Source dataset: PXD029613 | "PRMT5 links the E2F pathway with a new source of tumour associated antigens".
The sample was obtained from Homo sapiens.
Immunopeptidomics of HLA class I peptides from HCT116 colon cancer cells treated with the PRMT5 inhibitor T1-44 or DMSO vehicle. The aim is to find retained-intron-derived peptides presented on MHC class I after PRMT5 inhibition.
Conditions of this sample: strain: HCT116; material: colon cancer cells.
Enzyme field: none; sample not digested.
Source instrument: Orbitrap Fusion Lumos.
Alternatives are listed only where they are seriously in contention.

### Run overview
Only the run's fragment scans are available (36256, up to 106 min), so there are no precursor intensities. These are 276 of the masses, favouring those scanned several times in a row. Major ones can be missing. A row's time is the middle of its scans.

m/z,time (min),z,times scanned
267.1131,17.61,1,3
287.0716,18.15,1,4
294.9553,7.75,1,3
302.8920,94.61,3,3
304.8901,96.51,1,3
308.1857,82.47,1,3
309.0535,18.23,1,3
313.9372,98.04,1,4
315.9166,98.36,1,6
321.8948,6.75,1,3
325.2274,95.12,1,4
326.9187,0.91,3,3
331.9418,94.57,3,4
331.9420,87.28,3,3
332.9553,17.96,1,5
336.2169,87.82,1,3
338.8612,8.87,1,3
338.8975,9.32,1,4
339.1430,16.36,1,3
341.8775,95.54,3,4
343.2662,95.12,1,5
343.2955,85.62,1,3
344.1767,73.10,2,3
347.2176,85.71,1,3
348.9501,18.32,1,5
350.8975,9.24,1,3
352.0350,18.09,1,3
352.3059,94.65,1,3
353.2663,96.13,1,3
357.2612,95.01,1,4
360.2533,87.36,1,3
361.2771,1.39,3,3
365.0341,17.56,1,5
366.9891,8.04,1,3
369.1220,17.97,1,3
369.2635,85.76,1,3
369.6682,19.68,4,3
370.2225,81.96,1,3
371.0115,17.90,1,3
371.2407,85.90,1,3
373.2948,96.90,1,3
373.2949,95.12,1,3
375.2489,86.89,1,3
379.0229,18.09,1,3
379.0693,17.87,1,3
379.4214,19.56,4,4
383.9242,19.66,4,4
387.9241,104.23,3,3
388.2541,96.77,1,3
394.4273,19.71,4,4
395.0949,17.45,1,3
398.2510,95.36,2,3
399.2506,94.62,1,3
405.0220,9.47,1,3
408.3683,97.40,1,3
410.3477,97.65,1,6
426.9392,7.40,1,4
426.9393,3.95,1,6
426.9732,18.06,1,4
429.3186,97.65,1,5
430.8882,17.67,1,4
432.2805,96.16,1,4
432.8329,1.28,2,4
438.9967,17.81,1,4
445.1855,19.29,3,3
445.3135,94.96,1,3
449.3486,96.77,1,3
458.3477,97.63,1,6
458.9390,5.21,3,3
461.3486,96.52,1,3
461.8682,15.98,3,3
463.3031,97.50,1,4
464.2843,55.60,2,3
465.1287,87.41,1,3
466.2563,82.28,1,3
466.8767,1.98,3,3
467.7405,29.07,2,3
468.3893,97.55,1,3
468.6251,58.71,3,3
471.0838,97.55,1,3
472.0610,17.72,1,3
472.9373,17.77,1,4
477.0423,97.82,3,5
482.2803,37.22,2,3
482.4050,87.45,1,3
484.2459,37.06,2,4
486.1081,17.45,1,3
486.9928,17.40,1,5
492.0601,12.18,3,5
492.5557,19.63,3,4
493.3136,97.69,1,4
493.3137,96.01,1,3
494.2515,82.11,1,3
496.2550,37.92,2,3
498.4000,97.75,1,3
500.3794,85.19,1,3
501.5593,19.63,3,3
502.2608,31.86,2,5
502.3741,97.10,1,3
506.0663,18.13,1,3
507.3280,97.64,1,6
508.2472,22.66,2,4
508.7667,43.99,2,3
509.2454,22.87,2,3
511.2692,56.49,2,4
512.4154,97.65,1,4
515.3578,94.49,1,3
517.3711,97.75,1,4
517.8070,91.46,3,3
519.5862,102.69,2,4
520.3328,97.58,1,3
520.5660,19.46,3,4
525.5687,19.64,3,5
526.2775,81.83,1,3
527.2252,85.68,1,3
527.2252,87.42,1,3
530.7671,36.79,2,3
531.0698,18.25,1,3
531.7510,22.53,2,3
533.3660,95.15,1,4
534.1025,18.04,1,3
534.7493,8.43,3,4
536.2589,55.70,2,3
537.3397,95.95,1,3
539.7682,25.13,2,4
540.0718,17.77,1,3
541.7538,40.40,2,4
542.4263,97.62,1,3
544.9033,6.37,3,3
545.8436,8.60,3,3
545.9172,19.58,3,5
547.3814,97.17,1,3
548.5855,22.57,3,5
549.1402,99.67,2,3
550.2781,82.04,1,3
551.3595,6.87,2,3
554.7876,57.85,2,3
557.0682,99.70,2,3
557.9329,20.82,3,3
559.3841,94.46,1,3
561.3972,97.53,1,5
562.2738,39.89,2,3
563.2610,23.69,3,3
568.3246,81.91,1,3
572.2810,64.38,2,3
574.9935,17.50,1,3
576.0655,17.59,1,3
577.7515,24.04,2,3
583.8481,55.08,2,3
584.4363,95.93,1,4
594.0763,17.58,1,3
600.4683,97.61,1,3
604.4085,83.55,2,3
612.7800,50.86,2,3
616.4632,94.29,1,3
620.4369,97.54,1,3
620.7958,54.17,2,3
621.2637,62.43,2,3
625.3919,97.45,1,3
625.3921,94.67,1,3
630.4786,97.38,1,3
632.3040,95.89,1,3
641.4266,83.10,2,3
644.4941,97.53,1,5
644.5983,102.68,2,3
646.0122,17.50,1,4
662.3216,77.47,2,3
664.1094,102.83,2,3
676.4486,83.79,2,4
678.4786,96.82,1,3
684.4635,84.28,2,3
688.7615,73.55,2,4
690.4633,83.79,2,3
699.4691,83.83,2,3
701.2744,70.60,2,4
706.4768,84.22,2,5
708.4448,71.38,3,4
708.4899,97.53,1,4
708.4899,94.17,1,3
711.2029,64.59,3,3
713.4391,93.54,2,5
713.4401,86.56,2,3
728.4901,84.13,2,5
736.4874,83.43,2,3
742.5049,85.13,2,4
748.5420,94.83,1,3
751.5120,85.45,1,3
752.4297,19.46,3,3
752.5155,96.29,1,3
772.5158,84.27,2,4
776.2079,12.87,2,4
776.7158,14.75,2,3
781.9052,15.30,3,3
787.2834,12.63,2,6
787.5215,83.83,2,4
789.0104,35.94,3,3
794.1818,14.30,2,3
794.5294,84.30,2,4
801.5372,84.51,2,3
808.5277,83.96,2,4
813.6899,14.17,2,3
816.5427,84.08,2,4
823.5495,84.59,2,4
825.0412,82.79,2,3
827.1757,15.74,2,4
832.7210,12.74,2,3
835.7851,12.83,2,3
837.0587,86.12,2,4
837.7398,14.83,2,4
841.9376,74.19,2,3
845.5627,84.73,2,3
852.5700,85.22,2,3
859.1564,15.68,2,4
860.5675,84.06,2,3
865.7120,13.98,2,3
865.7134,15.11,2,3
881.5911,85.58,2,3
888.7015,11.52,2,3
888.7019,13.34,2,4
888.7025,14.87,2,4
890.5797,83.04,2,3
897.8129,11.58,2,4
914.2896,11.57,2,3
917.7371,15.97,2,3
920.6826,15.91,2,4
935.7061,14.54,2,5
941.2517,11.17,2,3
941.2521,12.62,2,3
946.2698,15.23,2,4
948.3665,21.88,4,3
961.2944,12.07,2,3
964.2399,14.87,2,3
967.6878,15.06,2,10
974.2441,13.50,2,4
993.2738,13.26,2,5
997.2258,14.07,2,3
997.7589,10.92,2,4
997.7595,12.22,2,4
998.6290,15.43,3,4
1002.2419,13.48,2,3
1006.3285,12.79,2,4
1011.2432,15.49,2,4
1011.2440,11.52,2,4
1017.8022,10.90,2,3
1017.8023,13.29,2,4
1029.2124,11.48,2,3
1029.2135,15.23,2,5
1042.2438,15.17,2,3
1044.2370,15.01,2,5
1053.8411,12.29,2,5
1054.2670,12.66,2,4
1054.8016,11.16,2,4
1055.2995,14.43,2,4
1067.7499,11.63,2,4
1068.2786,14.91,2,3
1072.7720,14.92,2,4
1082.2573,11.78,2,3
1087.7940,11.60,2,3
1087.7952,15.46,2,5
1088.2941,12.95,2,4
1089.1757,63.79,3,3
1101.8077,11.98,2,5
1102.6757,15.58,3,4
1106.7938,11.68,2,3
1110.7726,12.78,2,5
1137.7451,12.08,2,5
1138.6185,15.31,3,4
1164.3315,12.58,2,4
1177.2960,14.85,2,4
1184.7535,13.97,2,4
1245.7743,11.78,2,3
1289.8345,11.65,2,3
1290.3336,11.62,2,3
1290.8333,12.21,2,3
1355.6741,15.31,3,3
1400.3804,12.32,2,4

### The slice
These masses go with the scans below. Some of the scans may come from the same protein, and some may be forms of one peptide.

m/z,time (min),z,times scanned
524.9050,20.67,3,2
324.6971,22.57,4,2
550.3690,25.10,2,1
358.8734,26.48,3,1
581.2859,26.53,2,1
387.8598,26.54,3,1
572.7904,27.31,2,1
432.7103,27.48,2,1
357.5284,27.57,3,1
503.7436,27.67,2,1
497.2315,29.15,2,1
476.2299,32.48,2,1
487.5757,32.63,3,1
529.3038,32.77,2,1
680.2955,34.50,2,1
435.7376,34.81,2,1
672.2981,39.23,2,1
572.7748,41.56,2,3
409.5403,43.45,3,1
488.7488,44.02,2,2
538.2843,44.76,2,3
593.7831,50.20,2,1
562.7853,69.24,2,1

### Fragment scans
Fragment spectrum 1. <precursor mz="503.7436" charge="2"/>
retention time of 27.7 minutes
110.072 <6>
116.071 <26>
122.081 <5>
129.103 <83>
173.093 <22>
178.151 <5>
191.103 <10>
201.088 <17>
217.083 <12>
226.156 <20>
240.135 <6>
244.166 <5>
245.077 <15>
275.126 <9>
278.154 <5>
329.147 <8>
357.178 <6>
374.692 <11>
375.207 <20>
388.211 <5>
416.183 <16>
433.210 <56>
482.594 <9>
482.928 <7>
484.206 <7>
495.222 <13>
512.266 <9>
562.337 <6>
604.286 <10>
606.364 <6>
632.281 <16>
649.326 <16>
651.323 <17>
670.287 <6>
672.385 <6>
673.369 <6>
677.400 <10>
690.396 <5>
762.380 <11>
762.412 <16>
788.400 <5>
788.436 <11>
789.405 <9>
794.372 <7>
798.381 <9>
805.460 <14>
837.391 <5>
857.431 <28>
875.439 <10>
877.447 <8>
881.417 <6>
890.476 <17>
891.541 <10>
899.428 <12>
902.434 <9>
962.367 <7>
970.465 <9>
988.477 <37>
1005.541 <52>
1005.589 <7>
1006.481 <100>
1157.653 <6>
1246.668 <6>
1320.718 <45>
Leading candidate: DEIHHPKM, 99%
Fragment assignments: Imm-H = 110.072; a2 = 217.083; b2 = 245.077; y2 = 278.154; y3 = 375.207; b4 = 495.222; y4 = 512.266; a5 = 604.286; b5 = 632.281; y5 = 649.326; y6 = 762.412; b7 = 857.431; parent = 1006.481

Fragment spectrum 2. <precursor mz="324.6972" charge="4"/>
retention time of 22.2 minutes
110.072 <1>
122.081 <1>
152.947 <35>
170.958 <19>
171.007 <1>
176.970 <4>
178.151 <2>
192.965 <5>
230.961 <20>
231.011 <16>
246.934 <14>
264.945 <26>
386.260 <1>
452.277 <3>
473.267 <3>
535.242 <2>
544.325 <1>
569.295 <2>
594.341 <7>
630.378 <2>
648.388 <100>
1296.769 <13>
Leading candidate: no reliable match

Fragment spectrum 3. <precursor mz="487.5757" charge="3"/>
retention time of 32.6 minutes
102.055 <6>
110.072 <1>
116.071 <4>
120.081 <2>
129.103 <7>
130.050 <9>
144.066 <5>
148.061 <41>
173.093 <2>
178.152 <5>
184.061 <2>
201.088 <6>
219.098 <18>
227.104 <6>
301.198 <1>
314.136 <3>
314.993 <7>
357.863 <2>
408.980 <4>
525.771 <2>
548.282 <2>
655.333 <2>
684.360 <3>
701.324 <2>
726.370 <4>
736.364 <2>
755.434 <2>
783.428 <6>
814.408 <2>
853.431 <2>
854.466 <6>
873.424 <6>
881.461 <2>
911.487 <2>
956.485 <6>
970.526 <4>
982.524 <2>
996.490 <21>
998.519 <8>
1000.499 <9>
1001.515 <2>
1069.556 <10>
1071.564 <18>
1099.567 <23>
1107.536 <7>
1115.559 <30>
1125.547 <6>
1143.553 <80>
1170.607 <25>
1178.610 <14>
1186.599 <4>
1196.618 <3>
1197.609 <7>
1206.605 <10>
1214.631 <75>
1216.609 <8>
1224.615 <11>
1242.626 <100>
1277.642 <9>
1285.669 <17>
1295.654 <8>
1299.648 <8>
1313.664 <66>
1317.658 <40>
Leading candidate: [Acetyl]-TTSQKHRDFVAE, 99%
Fragment assignments: Imm-E = 102.055; Imm-H = 110.072; a1 = 116.071; Imm-F = 120.081; y1-H2O = 130.050; b1 = 144.066; y1 = 148.061; y2-H2O = 201.088; y2 = 219.098; b2-H2O = 227.104; b3-H2O = 314.136; y6 = 736.364; y7 = 873.424; b7 = 881.461; b8 = 996.490; y8 = 1001.515; a9 = 1115.559; b9-H2O = 1125.547; b9 = 1143.553; a10 = 1214.631; y10 = 1216.609; b10-H2O = 1224.615; b10 = 1242.626; a11 = 1285.669; b11-H2O = 1295.654; y11-H2O = 1299.648; b11 = 1313.664; y11 = 1317.658

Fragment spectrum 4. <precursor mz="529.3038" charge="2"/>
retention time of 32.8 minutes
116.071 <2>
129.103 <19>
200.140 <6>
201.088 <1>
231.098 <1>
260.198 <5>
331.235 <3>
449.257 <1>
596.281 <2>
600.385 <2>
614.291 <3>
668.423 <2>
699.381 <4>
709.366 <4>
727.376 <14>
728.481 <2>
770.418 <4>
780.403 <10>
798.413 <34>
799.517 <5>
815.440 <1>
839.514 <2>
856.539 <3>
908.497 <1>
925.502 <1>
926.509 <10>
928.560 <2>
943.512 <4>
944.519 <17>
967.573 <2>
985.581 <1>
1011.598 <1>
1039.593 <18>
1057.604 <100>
Leading candidate: EEQRAIAKI, 99%
Fragment assignments: a2 = 231.098; y2 = 260.198; y3 = 331.235; b5-H2O = 596.281; b5 = 614.291; a6 = 699.381; b6-H2O = 709.366; b6 = 727.376; a7 = 770.418; b7-H2O = 780.403; b7 = 798.413; y7 = 799.517; b8-H2O = 908.497; b8 = 926.509; y8 = 928.560; parent = 1057.604
Looks chimeric with: AEQKLRIQA (2+, m/z 528.81): b2 = 201.088; y5 = 600.385; y6 = 728.481; b7 = 839.514; y7 = 856.539; b8 = 967.573; y8 = 985.581

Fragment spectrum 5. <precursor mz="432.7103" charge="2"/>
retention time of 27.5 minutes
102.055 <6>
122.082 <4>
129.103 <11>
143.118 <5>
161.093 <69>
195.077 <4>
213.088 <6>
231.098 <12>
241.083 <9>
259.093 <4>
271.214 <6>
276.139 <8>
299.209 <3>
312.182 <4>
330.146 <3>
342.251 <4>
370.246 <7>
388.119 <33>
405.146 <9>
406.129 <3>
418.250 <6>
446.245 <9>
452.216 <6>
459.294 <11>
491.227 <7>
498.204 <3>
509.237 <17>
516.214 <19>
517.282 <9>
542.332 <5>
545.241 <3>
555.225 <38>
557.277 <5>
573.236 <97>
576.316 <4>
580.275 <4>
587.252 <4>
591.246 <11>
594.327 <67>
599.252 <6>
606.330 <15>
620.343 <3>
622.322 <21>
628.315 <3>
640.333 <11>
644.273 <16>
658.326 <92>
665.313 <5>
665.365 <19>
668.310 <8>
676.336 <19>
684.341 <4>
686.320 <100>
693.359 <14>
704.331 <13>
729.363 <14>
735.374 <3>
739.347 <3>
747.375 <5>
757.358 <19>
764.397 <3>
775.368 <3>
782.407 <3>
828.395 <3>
Leading candidate: EEM[Oxidation]KGIAA, 99%
Fragment assignments: a1 = 102.055; y2 = 161.093; a2 = 231.098; b2-H2O = 241.083; b2 = 259.093; internal M[Oxidation]K = 276.139; internal KGI = 299.209; internal KGIA = 370.246; b3-H2O = 388.119; b3 = 406.129; internal M[Oxidation]KGI = 446.245; y5 = 459.294; b4-H2O = 516.214; y6-CH4SO = 542.332; b5-H2O = 573.236; b5 = 591.246; y6 = 606.330; b6-CH4SO = 640.333; a6 = 676.336; b6-H2O = 686.320; b6 = 704.331; y7 = 735.374; a7 = 747.375; b7-H2O = 757.358; b7 = 775.368

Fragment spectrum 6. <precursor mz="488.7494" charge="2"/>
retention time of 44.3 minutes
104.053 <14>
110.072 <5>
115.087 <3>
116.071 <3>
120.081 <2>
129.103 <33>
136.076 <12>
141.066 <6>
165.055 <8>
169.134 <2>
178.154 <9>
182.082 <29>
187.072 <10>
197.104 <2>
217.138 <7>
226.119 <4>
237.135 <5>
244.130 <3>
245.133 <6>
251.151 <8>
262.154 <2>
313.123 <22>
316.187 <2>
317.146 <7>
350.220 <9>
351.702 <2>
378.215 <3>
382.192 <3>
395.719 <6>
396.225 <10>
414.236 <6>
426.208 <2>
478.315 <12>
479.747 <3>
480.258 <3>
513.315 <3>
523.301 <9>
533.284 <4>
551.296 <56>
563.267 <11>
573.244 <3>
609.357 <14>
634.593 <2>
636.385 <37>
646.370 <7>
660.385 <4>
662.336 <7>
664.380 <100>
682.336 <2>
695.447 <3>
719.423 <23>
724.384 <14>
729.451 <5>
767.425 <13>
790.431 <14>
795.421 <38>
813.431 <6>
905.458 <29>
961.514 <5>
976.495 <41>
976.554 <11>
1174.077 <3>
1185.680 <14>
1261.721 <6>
Leading candidate: ADKVHLMY, 99%
Fragment assignments: Imm-M = 104.053; Imm-H = 110.072; Imm-Y = 136.076; y1 = 182.082; b2 = 187.072; internal LM-CO = 217.138; internal VH = 237.135; internal DK = 244.130; internal LM = 245.133; internal HL = 251.151; y2 = 313.123; internal VHL = 350.220; internal HLM = 382.192; y6^2+ = 395.719; b4-H2O = 396.225; b4 = 414.236; y3 = 426.208; internal KVHL = 478.315; parent-H2O^2+ = 479.747; internal DKVH = 480.258; a5 = 523.301; b5-H2O = 533.284; b5 = 551.296; y4 = 563.267; a6 = 636.385; b6-H2O = 646.370; y5 = 662.336; b6 = 664.380; a7 = 767.425; y6 = 790.431; b7 = 795.421; y7 = 905.458; parent = 976.495

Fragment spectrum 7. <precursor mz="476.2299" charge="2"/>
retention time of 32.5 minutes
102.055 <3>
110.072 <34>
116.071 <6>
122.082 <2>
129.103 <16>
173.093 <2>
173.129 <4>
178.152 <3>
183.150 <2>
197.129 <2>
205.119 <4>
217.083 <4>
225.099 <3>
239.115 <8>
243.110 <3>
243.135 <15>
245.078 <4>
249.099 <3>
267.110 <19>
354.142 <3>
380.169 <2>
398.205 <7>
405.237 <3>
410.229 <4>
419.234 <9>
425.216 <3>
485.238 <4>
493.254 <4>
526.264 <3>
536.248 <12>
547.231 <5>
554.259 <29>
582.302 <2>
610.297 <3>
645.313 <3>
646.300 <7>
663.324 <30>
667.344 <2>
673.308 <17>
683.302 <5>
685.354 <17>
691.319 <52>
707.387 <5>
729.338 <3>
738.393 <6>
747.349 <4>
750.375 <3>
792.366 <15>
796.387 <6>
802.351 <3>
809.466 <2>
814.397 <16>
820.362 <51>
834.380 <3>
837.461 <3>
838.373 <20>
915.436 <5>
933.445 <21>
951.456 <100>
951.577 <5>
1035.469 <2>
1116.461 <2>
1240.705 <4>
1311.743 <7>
Leading candidate: HESLSHEL, 99%
Fragment assignments: Imm-E = 102.055; Imm-H = 110.072; internal ES = 217.083; internal SH = 225.099; a2 = 239.115; y2-H2O = 243.135; b2-H2O = 249.099; b2 = 267.110; b3 = 354.142; y3 = 398.205; internal SLSH = 425.216; y4 = 485.238; a5 = 526.264; b5-H2O = 536.248; b5 = 554.259; a6 = 663.324; y6-H2O = 667.344; b6-H2O = 673.308; y6 = 685.354; b6 = 691.319; a7 = 792.366; y7-H2O = 796.387; b7-H2O = 802.351; y7 = 814.397; b7 = 820.362; parent = 951.456

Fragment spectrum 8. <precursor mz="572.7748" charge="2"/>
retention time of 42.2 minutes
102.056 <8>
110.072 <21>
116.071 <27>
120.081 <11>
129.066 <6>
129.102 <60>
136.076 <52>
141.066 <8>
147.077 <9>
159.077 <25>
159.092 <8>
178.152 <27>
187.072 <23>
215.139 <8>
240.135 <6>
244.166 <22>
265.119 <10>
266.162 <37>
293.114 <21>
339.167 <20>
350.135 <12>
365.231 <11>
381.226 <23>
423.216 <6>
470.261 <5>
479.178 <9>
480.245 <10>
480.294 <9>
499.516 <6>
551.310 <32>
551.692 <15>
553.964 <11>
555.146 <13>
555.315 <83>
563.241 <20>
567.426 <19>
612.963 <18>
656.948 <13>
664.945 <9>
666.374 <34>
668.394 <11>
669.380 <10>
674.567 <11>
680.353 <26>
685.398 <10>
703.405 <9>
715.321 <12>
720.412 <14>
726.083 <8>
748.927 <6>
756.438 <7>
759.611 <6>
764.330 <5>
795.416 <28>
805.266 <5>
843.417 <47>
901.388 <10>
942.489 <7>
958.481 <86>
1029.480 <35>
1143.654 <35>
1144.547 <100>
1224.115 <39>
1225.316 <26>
Leading candidate: GEYEWVHKP, 99%
Fragment assignments: Imm-E = 102.056; Imm-H = 110.072; y1 = 116.071; Imm-Y = 136.076; a2 = 159.077; Imm-W = 159.092; b2 = 187.072; y2 = 244.166; b3 = 350.135; internal VHK = 365.231; y3 = 381.226; internal WVH = 423.216; b4 = 479.178; y4 = 480.294; internal WVHK = 551.310; y5 = 666.374; b6 = 764.330; y6 = 795.416; b7 = 901.388; y7 = 958.481; b8 = 1029.480; parent = 1144.547

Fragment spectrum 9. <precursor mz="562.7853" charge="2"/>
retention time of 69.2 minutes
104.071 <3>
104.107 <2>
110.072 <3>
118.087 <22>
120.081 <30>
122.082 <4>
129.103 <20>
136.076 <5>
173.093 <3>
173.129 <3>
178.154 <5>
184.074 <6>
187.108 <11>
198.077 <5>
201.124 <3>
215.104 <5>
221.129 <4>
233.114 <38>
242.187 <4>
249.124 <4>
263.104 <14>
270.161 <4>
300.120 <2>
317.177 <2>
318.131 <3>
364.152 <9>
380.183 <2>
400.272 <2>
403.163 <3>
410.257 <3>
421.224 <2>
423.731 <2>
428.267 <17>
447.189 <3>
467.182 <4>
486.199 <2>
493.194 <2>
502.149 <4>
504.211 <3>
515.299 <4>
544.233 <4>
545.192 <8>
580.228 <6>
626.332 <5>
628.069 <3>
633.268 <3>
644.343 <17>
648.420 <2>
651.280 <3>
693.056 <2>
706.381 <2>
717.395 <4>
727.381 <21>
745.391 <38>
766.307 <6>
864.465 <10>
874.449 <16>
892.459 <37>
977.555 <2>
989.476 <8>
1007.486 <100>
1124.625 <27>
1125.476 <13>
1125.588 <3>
Leading candidate: KLWSETFDV, 99%
Fragment assignments: y1 = 118.087; Imm-F = 120.081; y2-H2O = 215.104; internal TF-CO = 221.129; y2 = 233.114; b2 = 242.187; internal TF = 249.124; internal FD = 263.104; internal SET-H2O = 300.120; internal SET = 318.131; internal TFD = 364.152; y3 = 380.183; a3 = 400.272; internal WSE = 403.163; b3-H2O = 410.257; b3 = 428.267; internal ETFD = 493.194; internal WSET = 504.211; b4 = 515.299; b5-H2O = 626.332; b5 = 644.343; a6 = 717.395; b6-H2O = 727.381; b6 = 745.391; a7 = 864.465; b7-H2O = 874.449; b7 = 892.459; b8-H2O = 989.476; b8 = 1007.486

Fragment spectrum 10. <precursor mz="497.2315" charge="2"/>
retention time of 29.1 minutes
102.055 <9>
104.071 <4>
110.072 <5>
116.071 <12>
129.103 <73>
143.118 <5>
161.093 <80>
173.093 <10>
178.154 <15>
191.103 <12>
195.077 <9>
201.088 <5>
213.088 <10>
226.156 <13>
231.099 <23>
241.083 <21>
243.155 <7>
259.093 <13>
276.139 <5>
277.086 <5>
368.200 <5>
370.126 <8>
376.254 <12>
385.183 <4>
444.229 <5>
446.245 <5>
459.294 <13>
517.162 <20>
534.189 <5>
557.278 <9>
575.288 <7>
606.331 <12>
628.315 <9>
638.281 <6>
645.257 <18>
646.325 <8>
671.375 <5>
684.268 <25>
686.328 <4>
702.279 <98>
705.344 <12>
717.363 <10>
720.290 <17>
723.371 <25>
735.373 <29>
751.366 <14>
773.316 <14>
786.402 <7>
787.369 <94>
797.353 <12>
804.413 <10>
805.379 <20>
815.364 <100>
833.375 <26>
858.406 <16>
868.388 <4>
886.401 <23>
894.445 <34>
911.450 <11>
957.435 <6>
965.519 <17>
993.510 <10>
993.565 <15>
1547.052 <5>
Relative to scan 5, this peptide measures about 129.04 Da heavier. Recurring here: that scan's b2, y2, y5, y6 and y7. Shifted by that mass: that scan's b5 to 720.290 (b6 here), b6 to 833.375 (b7 here).
Leading candidate: EEEM[Oxidation]KGIAA, 99%
Fragment assignments: a1 = 102.055; y2 = 161.093; a2 = 231.099; b2-H2O = 241.083; b2 = 259.093; internal M[Oxidation]K = 276.139; internal EM[Oxidation] = 277.086; b3-H2O = 370.126; internal M[Oxidation]KGI = 446.245; y5 = 459.294; b4-H2O = 517.162; y6 = 606.331; b5-H2O = 645.257; y7-CH4SO = 671.375; b6-H2O = 702.279; y7-H2O = 717.363; b6 = 720.290; y7 = 735.373; a7 = 805.379; b7-H2O = 815.364; b7 = 833.375; b8-H2O = 886.401

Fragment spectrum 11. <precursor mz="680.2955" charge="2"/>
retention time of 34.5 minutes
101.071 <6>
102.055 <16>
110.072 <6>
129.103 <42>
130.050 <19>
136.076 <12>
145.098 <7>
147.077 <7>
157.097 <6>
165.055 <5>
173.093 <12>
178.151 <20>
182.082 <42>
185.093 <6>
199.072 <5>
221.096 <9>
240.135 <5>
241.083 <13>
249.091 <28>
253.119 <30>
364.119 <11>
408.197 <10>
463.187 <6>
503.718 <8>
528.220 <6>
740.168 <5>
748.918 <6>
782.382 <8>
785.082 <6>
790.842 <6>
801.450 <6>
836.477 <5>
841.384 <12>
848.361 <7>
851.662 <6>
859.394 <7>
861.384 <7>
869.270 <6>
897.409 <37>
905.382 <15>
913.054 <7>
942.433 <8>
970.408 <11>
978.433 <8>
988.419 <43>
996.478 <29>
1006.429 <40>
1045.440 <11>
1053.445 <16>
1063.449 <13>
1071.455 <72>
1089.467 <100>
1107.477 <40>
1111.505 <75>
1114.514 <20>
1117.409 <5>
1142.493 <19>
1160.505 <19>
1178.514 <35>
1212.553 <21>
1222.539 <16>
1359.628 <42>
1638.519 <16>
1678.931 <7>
Leading candidate: M[Oxidation]TDVDRNGTTAY, 99%
Fragment assignments: Imm-Y = 136.076; internal TA-CO = 145.098; internal TA = 173.093; y1 = 182.082; b2-CH4SO = 185.093; a2 = 221.096; b2 = 249.091; y2 = 253.119; b3 = 364.119; b4 = 463.187; b9^2+ = 503.718; y7 = 782.382; b8-CH4SO = 841.384; b7 = 848.361; y8 = 897.409; b8 = 905.382; b9-CH4SO = 942.433; a9 = 978.433; b9-H2O = 988.419; y9 = 996.478; b9 = 1006.429; b10-H2O = 1089.467; b10 = 1107.477; y10 = 1111.505; b11-CH4SO = 1114.514; b11-H2O = 1160.505; b11 = 1178.514; y11 = 1212.553

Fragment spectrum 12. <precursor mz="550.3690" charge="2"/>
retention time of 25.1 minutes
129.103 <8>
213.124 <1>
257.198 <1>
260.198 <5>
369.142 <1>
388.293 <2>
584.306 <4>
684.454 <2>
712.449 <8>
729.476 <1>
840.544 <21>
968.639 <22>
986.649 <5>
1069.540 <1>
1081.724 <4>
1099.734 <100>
Leading candidate: KRSQLVKKL, 85% / anything else, 15%
Fragment assignments: y2 = 260.198; y3 = 388.293; a6 = 684.454; b6 = 712.449; b7 = 840.544; b8 = 968.639; parent = 1099.734

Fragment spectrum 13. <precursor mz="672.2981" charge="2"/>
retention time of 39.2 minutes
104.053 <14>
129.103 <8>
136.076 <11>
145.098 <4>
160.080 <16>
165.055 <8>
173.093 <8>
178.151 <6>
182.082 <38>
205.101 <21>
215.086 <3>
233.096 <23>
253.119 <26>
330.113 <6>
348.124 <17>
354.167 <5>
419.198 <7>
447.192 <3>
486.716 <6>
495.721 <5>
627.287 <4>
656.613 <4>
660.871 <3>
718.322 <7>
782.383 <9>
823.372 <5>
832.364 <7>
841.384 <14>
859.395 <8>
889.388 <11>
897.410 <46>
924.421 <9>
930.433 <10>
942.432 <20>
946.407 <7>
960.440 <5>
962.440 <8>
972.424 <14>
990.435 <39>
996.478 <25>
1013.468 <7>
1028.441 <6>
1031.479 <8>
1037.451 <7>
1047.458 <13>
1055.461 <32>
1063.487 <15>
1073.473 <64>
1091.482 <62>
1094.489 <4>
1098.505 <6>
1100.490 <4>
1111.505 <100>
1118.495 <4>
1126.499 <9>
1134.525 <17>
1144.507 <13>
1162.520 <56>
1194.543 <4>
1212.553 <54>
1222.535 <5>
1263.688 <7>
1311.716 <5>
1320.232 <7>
Compared with scan 11, the neutral mass is about 15.99 Da lighter. Shared peaks include that scan's y1, y2, y7, y8, y9, y10 and y11. Moved by the same mass: that scan's b2 to 233.096, b3 to 348.124, b4 to 447.192, b7 to 832.364, b8 to 889.388.
Leading candidate: MTDVDRNGTTAY, 99%
Fragment assignments: Imm-M = 104.053; Imm-Y = 136.076; internal TA-CO = 145.098; internal TA = 173.093; y1 = 182.082; a2 = 205.101; b2-H2O = 215.086; b2 = 233.096; y2 = 253.119; b3-H2O = 330.113; b3 = 348.124; y3 = 354.167; a4 = 419.198; b4 = 447.192; b9-H2O^2+ = 486.716; b9^2+ = 495.721; b6 = 718.322; y7 = 782.383; b7 = 832.364; b8 = 889.388; y8 = 897.410; a9 = 962.440; b9-H2O = 972.424; b9 = 990.435; y9 = 996.478; a10 = 1063.487; b10-H2O = 1073.473; b10 = 1091.482; y10-NH3 = 1094.489; y10 = 1111.505; a11 = 1134.525; b11-H2O = 1144.507; b11 = 1162.520; y11-H2O = 1194.543; y11 = 1212.553

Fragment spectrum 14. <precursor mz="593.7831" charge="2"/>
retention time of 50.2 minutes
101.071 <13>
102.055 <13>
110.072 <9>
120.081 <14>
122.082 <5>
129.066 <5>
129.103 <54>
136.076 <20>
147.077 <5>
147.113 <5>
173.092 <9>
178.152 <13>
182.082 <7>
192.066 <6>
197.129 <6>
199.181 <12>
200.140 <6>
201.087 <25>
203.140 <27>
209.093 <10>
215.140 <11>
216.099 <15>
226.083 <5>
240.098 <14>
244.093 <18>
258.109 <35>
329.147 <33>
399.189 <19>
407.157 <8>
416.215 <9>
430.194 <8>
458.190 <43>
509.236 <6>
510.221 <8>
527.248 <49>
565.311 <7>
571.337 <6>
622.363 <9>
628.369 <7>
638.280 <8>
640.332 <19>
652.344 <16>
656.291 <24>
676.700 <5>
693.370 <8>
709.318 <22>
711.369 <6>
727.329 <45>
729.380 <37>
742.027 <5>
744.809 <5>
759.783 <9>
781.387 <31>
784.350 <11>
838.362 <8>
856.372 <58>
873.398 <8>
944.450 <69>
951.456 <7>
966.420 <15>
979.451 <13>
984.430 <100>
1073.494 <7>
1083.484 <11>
Leading candidate: AEQEPTAEQLA, 99%
Fragment assignments: Imm-Q = 101.071; Imm-E = 102.055; a2 = 173.092; b2 = 201.087; y2 = 203.140; internal EQ-H2O = 240.098; internal EQ = 258.109; b3 = 329.147; internal EPTA = 399.189; a4 = 430.194; b4 = 458.190; internal PTAEQ = 527.248; b6-H2O = 638.280; internal PTAEQL = 640.332; b6 = 656.291; b7-H2O = 709.318; y7-H2O = 711.369; b7 = 727.329; y7 = 729.380; b8-H2O = 838.362; b8 = 856.372; b9-H2O = 966.420; b9 = 984.430

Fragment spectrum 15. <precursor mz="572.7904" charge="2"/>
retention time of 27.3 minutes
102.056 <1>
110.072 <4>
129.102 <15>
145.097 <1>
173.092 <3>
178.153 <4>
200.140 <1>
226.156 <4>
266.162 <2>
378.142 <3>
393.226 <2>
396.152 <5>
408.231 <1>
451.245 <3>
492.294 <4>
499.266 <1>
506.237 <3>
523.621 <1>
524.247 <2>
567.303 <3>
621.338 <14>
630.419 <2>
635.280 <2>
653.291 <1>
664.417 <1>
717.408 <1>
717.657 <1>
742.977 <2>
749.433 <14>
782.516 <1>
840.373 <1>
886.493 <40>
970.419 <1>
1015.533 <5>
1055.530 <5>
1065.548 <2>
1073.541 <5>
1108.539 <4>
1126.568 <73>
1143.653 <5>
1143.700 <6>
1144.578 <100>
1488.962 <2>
Leading candidate: EEHKEVFRA, 99%
Fragment assignments: a1 = 102.056; Imm-H = 110.072; b3-H2O = 378.142; y3 = 393.226; b3 = 396.152; y4 = 492.294; y8-H2O^2+ = 499.266; b4-H2O = 506.237; b4 = 524.247; y5 = 621.338; b5-H2O = 635.280; b5 = 653.291; y6 = 749.433; y7 = 886.493; y8 = 1015.533; b8 = 1055.530; parent = 1144.578

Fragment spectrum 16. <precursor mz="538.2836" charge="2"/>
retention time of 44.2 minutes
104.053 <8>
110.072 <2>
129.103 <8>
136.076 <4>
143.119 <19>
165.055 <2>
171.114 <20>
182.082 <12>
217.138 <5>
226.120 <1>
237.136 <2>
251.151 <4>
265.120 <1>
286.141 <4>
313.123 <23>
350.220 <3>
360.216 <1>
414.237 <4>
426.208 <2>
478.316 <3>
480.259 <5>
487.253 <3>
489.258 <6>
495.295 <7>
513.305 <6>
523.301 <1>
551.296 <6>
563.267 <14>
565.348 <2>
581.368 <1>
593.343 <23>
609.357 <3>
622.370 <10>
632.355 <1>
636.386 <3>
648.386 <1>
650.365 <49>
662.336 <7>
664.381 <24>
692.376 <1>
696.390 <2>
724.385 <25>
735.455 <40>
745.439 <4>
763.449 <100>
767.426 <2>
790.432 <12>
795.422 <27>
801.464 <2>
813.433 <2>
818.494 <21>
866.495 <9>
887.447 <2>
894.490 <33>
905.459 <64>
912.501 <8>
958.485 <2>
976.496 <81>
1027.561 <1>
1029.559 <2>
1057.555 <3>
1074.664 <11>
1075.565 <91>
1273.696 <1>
Compared with scan 6, the neutral mass is about 99.07 Da heavier. The peaks in common include that scan's y1, y2, y3, y4, y5, y6 and y7. Shifted by that mass: scan 6's b2 to 286.141 (b3 here), b4 to 513.305 (b5 here), b5 to 650.365 (b6 here), b6 to 763.449 (b7 here), b7 to 894.490 (b8 here).
Leading candidate: VADKVHLMY, 99%
Fragment assignments: Imm-M = 104.053; Imm-H = 110.072; Imm-Y = 136.076; a2 = 143.119; b2 = 171.114; y1 = 182.082; internal VH = 237.136; internal HL = 251.151; b3 = 286.141; y2 = 313.123; internal VHL = 350.220; b4 = 414.237; y3 = 426.208; internal KVHL = 478.316; internal DKVH = 480.259; b5-H2O = 495.295; b5 = 513.305; y4 = 563.267; a6 = 622.370; b6-H2O = 632.355; b6 = 650.365; y5 = 662.336; a7 = 735.455; b7-H2O = 745.439; b7 = 763.449; y6 = 790.432; a8 = 866.495; y7-H2O = 887.447; b8 = 894.490; y7 = 905.459; y8-H2O = 958.485; y8 = 976.496; parent = 1075.565

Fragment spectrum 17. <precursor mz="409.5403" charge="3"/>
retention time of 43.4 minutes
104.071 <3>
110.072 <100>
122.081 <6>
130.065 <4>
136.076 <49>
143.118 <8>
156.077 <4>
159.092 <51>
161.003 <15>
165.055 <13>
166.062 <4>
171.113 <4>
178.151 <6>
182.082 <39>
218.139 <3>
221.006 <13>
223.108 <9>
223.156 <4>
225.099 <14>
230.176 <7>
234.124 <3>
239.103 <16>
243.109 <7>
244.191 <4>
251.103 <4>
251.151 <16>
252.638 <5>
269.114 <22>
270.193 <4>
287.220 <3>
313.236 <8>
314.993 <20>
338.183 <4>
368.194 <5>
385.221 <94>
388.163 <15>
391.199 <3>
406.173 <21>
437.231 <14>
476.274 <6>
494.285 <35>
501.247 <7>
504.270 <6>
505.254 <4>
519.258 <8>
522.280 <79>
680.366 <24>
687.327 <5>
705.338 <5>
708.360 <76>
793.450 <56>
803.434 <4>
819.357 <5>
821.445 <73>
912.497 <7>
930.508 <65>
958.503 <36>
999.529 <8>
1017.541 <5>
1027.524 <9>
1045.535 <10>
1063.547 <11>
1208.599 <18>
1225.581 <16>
Leading candidate: RLDHWIHSY, 99%
Fragment assignments: Imm-H = 110.072; Imm-Y = 136.076; Imm-W = 159.092; y1 = 182.082; internal IH-CO = 223.156; internal HS = 225.099; y2-H2O = 251.103; internal IH = 251.151; b4-H2O^2+ = 252.638; y2 = 269.114; b2 = 270.193; internal IHS = 338.183; b3-NH3 = 368.194; b3 = 385.221; y3-H2O = 388.163; y3 = 406.173; internal HWI = 437.231; a4 = 494.285; y4-H2O = 501.247; b4-H2O = 504.270; b4-NH3 = 505.254; y4 = 519.258; b4 = 522.280; a5 = 680.366; y5-H2O = 687.327; y5 = 705.338; b5 = 708.360; a6 = 793.450; b6-H2O = 803.434; b6 = 821.445; a7 = 930.508; b7 = 958.503; a8 = 1017.541; b8-H2O = 1027.524; b8 = 1045.535

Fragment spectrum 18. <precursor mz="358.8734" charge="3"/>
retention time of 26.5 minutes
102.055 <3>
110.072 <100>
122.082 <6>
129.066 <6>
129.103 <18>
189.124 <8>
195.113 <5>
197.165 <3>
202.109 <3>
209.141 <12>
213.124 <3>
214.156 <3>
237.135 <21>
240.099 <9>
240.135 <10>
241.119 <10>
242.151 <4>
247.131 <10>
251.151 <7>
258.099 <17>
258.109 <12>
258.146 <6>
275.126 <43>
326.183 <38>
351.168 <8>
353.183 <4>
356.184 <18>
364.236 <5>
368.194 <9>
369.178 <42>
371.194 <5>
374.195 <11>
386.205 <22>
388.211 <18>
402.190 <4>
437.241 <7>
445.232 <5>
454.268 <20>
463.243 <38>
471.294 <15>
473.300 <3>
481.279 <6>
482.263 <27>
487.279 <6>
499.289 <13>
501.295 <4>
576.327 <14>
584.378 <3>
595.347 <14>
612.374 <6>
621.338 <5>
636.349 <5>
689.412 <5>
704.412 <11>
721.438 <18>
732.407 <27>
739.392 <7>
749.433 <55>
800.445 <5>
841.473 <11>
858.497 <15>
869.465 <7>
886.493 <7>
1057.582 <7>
Leading candidate: KEQIIHHVA, 99%
Fragment assignments: Imm-E = 102.055; Imm-H = 110.072; y2 = 189.124; internal HV-CO = 209.141; internal QI-CO = 214.156; internal HV = 237.135; internal EQ-H2O = 240.099; b2-H2O = 240.135; b2-NH3 = 241.119; internal QI = 242.151; internal HH-CO = 247.131; internal IH = 251.151; internal EQ = 258.109; b2 = 258.146; internal HH = 275.126; y3 = 326.183; internal EQI-H2O = 353.183; internal IIH = 364.236; b3-H2O = 368.194; b3-NH3 = 369.178; internal EQI = 371.194; internal HHV = 374.195; b3 = 386.205; internal IHH = 388.211; y4-H2O = 445.232; y4 = 463.243; a4 = 471.294; b4-H2O = 481.279; b4-NH3 = 482.263; internal IHHV = 487.279; b4 = 499.289; internal IIHH = 501.295; y5 = 576.327; a5 = 584.378; b5-NH3 = 595.347; b5 = 612.374; y6 = 689.412; a6 = 721.438; b6-NH3 = 732.407; b6 = 749.433; y7-NH3 = 800.445; a7 = 858.497; b7-NH3 = 869.465; b7 = 886.493

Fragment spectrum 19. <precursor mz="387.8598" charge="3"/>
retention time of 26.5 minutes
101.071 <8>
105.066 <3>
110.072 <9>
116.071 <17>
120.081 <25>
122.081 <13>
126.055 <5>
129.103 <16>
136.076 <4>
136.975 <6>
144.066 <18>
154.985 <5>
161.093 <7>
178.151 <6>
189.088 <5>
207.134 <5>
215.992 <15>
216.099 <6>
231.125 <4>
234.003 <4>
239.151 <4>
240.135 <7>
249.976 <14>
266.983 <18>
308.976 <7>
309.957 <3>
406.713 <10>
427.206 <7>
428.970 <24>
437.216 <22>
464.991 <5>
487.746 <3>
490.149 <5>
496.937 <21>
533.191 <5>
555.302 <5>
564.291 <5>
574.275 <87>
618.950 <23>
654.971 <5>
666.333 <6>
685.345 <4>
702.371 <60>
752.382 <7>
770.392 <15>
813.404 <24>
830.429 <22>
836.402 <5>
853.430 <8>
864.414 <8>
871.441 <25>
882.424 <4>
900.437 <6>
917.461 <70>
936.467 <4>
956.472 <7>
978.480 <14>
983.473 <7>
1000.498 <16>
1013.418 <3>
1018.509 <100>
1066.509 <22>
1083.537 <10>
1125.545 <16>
Relative to scan 3, the neutral mass is about 299.15 Da lighter. The peaks in common include that scan's b1. Moved by the same mass: that scan's y6 to 437.216 (y3 here), y7 to 574.275 (y4 here), y8 to 702.371 (y5 here), y10 to 917.461 (y7 here), y11 to 1018.509 (y8 here).
Leading candidate: [Acetyl]-TTSQKHRDF, 99%
Fragment assignments: Imm-Q = 101.071; Imm-H = 110.072; a1 = 116.071; Imm-F = 120.081; b1 = 144.066; internal TS-CO = 161.093; internal TS = 189.088; internal SQ = 216.099; y6-H2O^2+ = 406.713; y3 = 437.216; y4 = 574.275; y5-NH3 = 685.345; y5 = 702.371; y6-NH3 = 813.404; y6 = 830.429; y7-NH3 = 900.437; y7 = 917.461; b8-H2O = 978.480; y8-H2O = 1000.498; y8 = 1018.509

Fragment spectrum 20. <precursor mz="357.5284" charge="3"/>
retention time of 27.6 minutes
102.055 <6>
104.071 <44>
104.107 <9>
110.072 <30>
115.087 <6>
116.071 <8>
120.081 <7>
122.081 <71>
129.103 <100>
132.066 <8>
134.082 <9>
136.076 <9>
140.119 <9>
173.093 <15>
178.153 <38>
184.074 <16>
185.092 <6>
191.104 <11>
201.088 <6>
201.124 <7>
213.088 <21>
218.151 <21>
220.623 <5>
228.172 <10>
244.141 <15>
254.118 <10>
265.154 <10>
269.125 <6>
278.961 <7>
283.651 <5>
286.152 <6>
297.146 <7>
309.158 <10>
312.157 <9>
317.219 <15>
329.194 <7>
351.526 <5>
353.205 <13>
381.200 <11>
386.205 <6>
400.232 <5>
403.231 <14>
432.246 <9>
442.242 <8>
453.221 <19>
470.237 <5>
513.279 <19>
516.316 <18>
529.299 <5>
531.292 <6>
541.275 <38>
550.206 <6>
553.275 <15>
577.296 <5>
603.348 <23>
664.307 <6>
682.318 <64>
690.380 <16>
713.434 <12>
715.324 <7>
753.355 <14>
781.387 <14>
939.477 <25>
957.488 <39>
Leading candidate: SRHSSIRDL, 99%
Fragment assignments: Imm-H = 110.072; b3^2+ = 191.104; b2 = 244.141; parent-H2O^3+ = 351.526; a3 = 353.205; b3 = 381.200; y3-NH3 = 386.205; y3 = 403.231; y4 = 516.316; y5 = 603.348; y6 = 690.380; b8 = 939.477

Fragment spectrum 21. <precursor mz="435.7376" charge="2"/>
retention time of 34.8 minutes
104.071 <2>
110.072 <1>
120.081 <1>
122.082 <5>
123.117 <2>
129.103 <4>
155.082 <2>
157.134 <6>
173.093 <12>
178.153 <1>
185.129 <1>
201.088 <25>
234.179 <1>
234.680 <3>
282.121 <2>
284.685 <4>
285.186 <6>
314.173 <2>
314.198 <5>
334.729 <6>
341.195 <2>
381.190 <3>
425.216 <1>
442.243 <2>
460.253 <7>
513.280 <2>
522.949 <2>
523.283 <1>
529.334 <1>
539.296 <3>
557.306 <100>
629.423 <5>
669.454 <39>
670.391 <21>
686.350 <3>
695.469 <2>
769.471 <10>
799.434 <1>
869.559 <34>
Leading candidate: AELPSRTP, 99%
Fragment assignments: a2 = 173.093; b2 = 201.088; b3 = 314.173; internal PSR = 341.195; y4-H2O = 442.243; y4 = 460.253; y5-H2O = 539.296; y5 = 557.306; y6 = 670.391; y7 = 799.434

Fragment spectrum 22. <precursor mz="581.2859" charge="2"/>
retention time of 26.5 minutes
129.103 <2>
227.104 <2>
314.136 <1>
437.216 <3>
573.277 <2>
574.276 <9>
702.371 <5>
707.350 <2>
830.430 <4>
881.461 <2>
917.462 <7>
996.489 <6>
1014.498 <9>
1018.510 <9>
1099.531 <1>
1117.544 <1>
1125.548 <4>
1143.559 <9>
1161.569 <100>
Same neutral mass as scan 19, in a different charge state and at about the same time. Recurring here: scan 19's y3, y4, y5, y6, y7 and y8.
Leading candidate: [Acetyl]-TTSQKHRDF, 99%
Fragment assignments: b2-H2O = 227.104; b3-H2O = 314.136; y3 = 437.216; y4 = 574.276; y5 = 702.371; b6-H2O = 707.350; y6 = 830.430; b7 = 881.461; y7 = 917.462; b8 = 996.489; y8 = 1018.510; parent = 1161.569

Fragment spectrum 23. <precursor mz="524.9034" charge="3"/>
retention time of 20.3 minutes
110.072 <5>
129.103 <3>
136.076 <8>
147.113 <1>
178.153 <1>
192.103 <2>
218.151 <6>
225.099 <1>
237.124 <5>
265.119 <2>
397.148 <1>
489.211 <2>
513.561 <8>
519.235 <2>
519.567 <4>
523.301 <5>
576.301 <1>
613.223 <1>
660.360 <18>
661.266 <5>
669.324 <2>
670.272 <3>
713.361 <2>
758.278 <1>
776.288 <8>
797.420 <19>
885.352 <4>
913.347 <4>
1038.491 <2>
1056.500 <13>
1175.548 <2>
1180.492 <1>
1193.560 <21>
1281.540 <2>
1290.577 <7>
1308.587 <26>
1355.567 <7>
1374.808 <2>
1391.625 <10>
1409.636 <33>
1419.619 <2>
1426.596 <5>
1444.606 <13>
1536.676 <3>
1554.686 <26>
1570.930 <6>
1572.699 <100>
Leading candidate: YTDHGSDHHYRGK, 99%
Fragment assignments: Imm-H = 110.072; y1-H2O = 129.103; Imm-Y = 136.076; y1 = 147.113; a2 = 237.124; b2 = 265.119; internal DHGS = 397.148; y4 = 523.301; y5 = 660.360; b6 = 661.266; b7-H2O = 758.278; b7 = 776.288; y6 = 797.420; a8 = 885.352; b8 = 913.347; y9-H2O = 1038.491; y9 = 1056.500; y10-H2O = 1175.548; y10 = 1193.560; y11-H2O = 1290.577; y11 = 1308.587; y12-H2O = 1391.625; y12 = 1409.636; b12 = 1426.596; parent = 1572.699

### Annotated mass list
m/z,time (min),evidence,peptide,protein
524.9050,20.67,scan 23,YTDHGSDHHYRGK,RBM7
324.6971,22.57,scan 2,no label,-
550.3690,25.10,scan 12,KRSQLVKKL,VPS39
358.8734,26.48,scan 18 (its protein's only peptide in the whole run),KEQIIHHVA,CERS2 (rests on one peptide)
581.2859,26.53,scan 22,[Acetyl]-TTSQKHRDF,BANF1
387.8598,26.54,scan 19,[Acetyl]-TTSQKHRDF,BANF1
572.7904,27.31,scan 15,EEHKEVFRA,REV1
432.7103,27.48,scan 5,EEM[Oxidation]KGIAA,ASAH1
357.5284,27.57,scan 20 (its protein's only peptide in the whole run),SRHSSIRDL,FZD3 (rests on one peptide)
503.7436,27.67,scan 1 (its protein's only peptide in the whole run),DEIHHPKM,DMTF1 (rests on one peptide)
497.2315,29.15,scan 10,EEEM[Oxidation]KGIAA,ASAH1
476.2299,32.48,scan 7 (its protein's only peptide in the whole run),HESLSHEL,RDH10 (rests on one peptide)
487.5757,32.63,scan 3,[Acetyl]-TTSQKHRDFVAE,BANF1
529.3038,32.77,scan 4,EEQRAIAKI,EIF4G2
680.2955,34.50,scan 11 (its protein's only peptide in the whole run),M[Oxidation]TDVDRNGTTAY,CD44 (rests on one peptide)
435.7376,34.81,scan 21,AELPSRTP,TOR4A
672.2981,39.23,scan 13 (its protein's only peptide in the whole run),MTDVDRNGTTAY,CD44 (rests on one peptide)
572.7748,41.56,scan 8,GEYEWVHKP,RPF1
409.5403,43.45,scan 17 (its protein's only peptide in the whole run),RLDHWIHSY,PLCD3 (rests on one peptide)
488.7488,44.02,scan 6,ADKVHLMY,TRIM25
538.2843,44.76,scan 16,VADKVHLMY,TRIM25
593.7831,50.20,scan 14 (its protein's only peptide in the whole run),AEQEPTAEQLA,ARHGDIA (rests on one peptide)
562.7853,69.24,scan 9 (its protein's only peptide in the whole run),KLWSETFDV,ARHGEF3 (rests on one peptide)

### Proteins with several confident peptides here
- Scans 3, 19 and 22: 2 peptides of Barrier-to-autointegration factor (BANF1, O75531). These scans cover residues 2-13 of its 89 residues.
- Scans 5 and 10: 2 peptides of Acid ceramidase (ASAH1, Q13510). These scans cover residues 113-121 of its 395 residues.
- Scans 6 and 16: 2 peptides of E3 ubiquitin/ISG15 ligase TRIM25 (TRIM25, Q14258). These scans cover residues 593-601 of its 630 residues.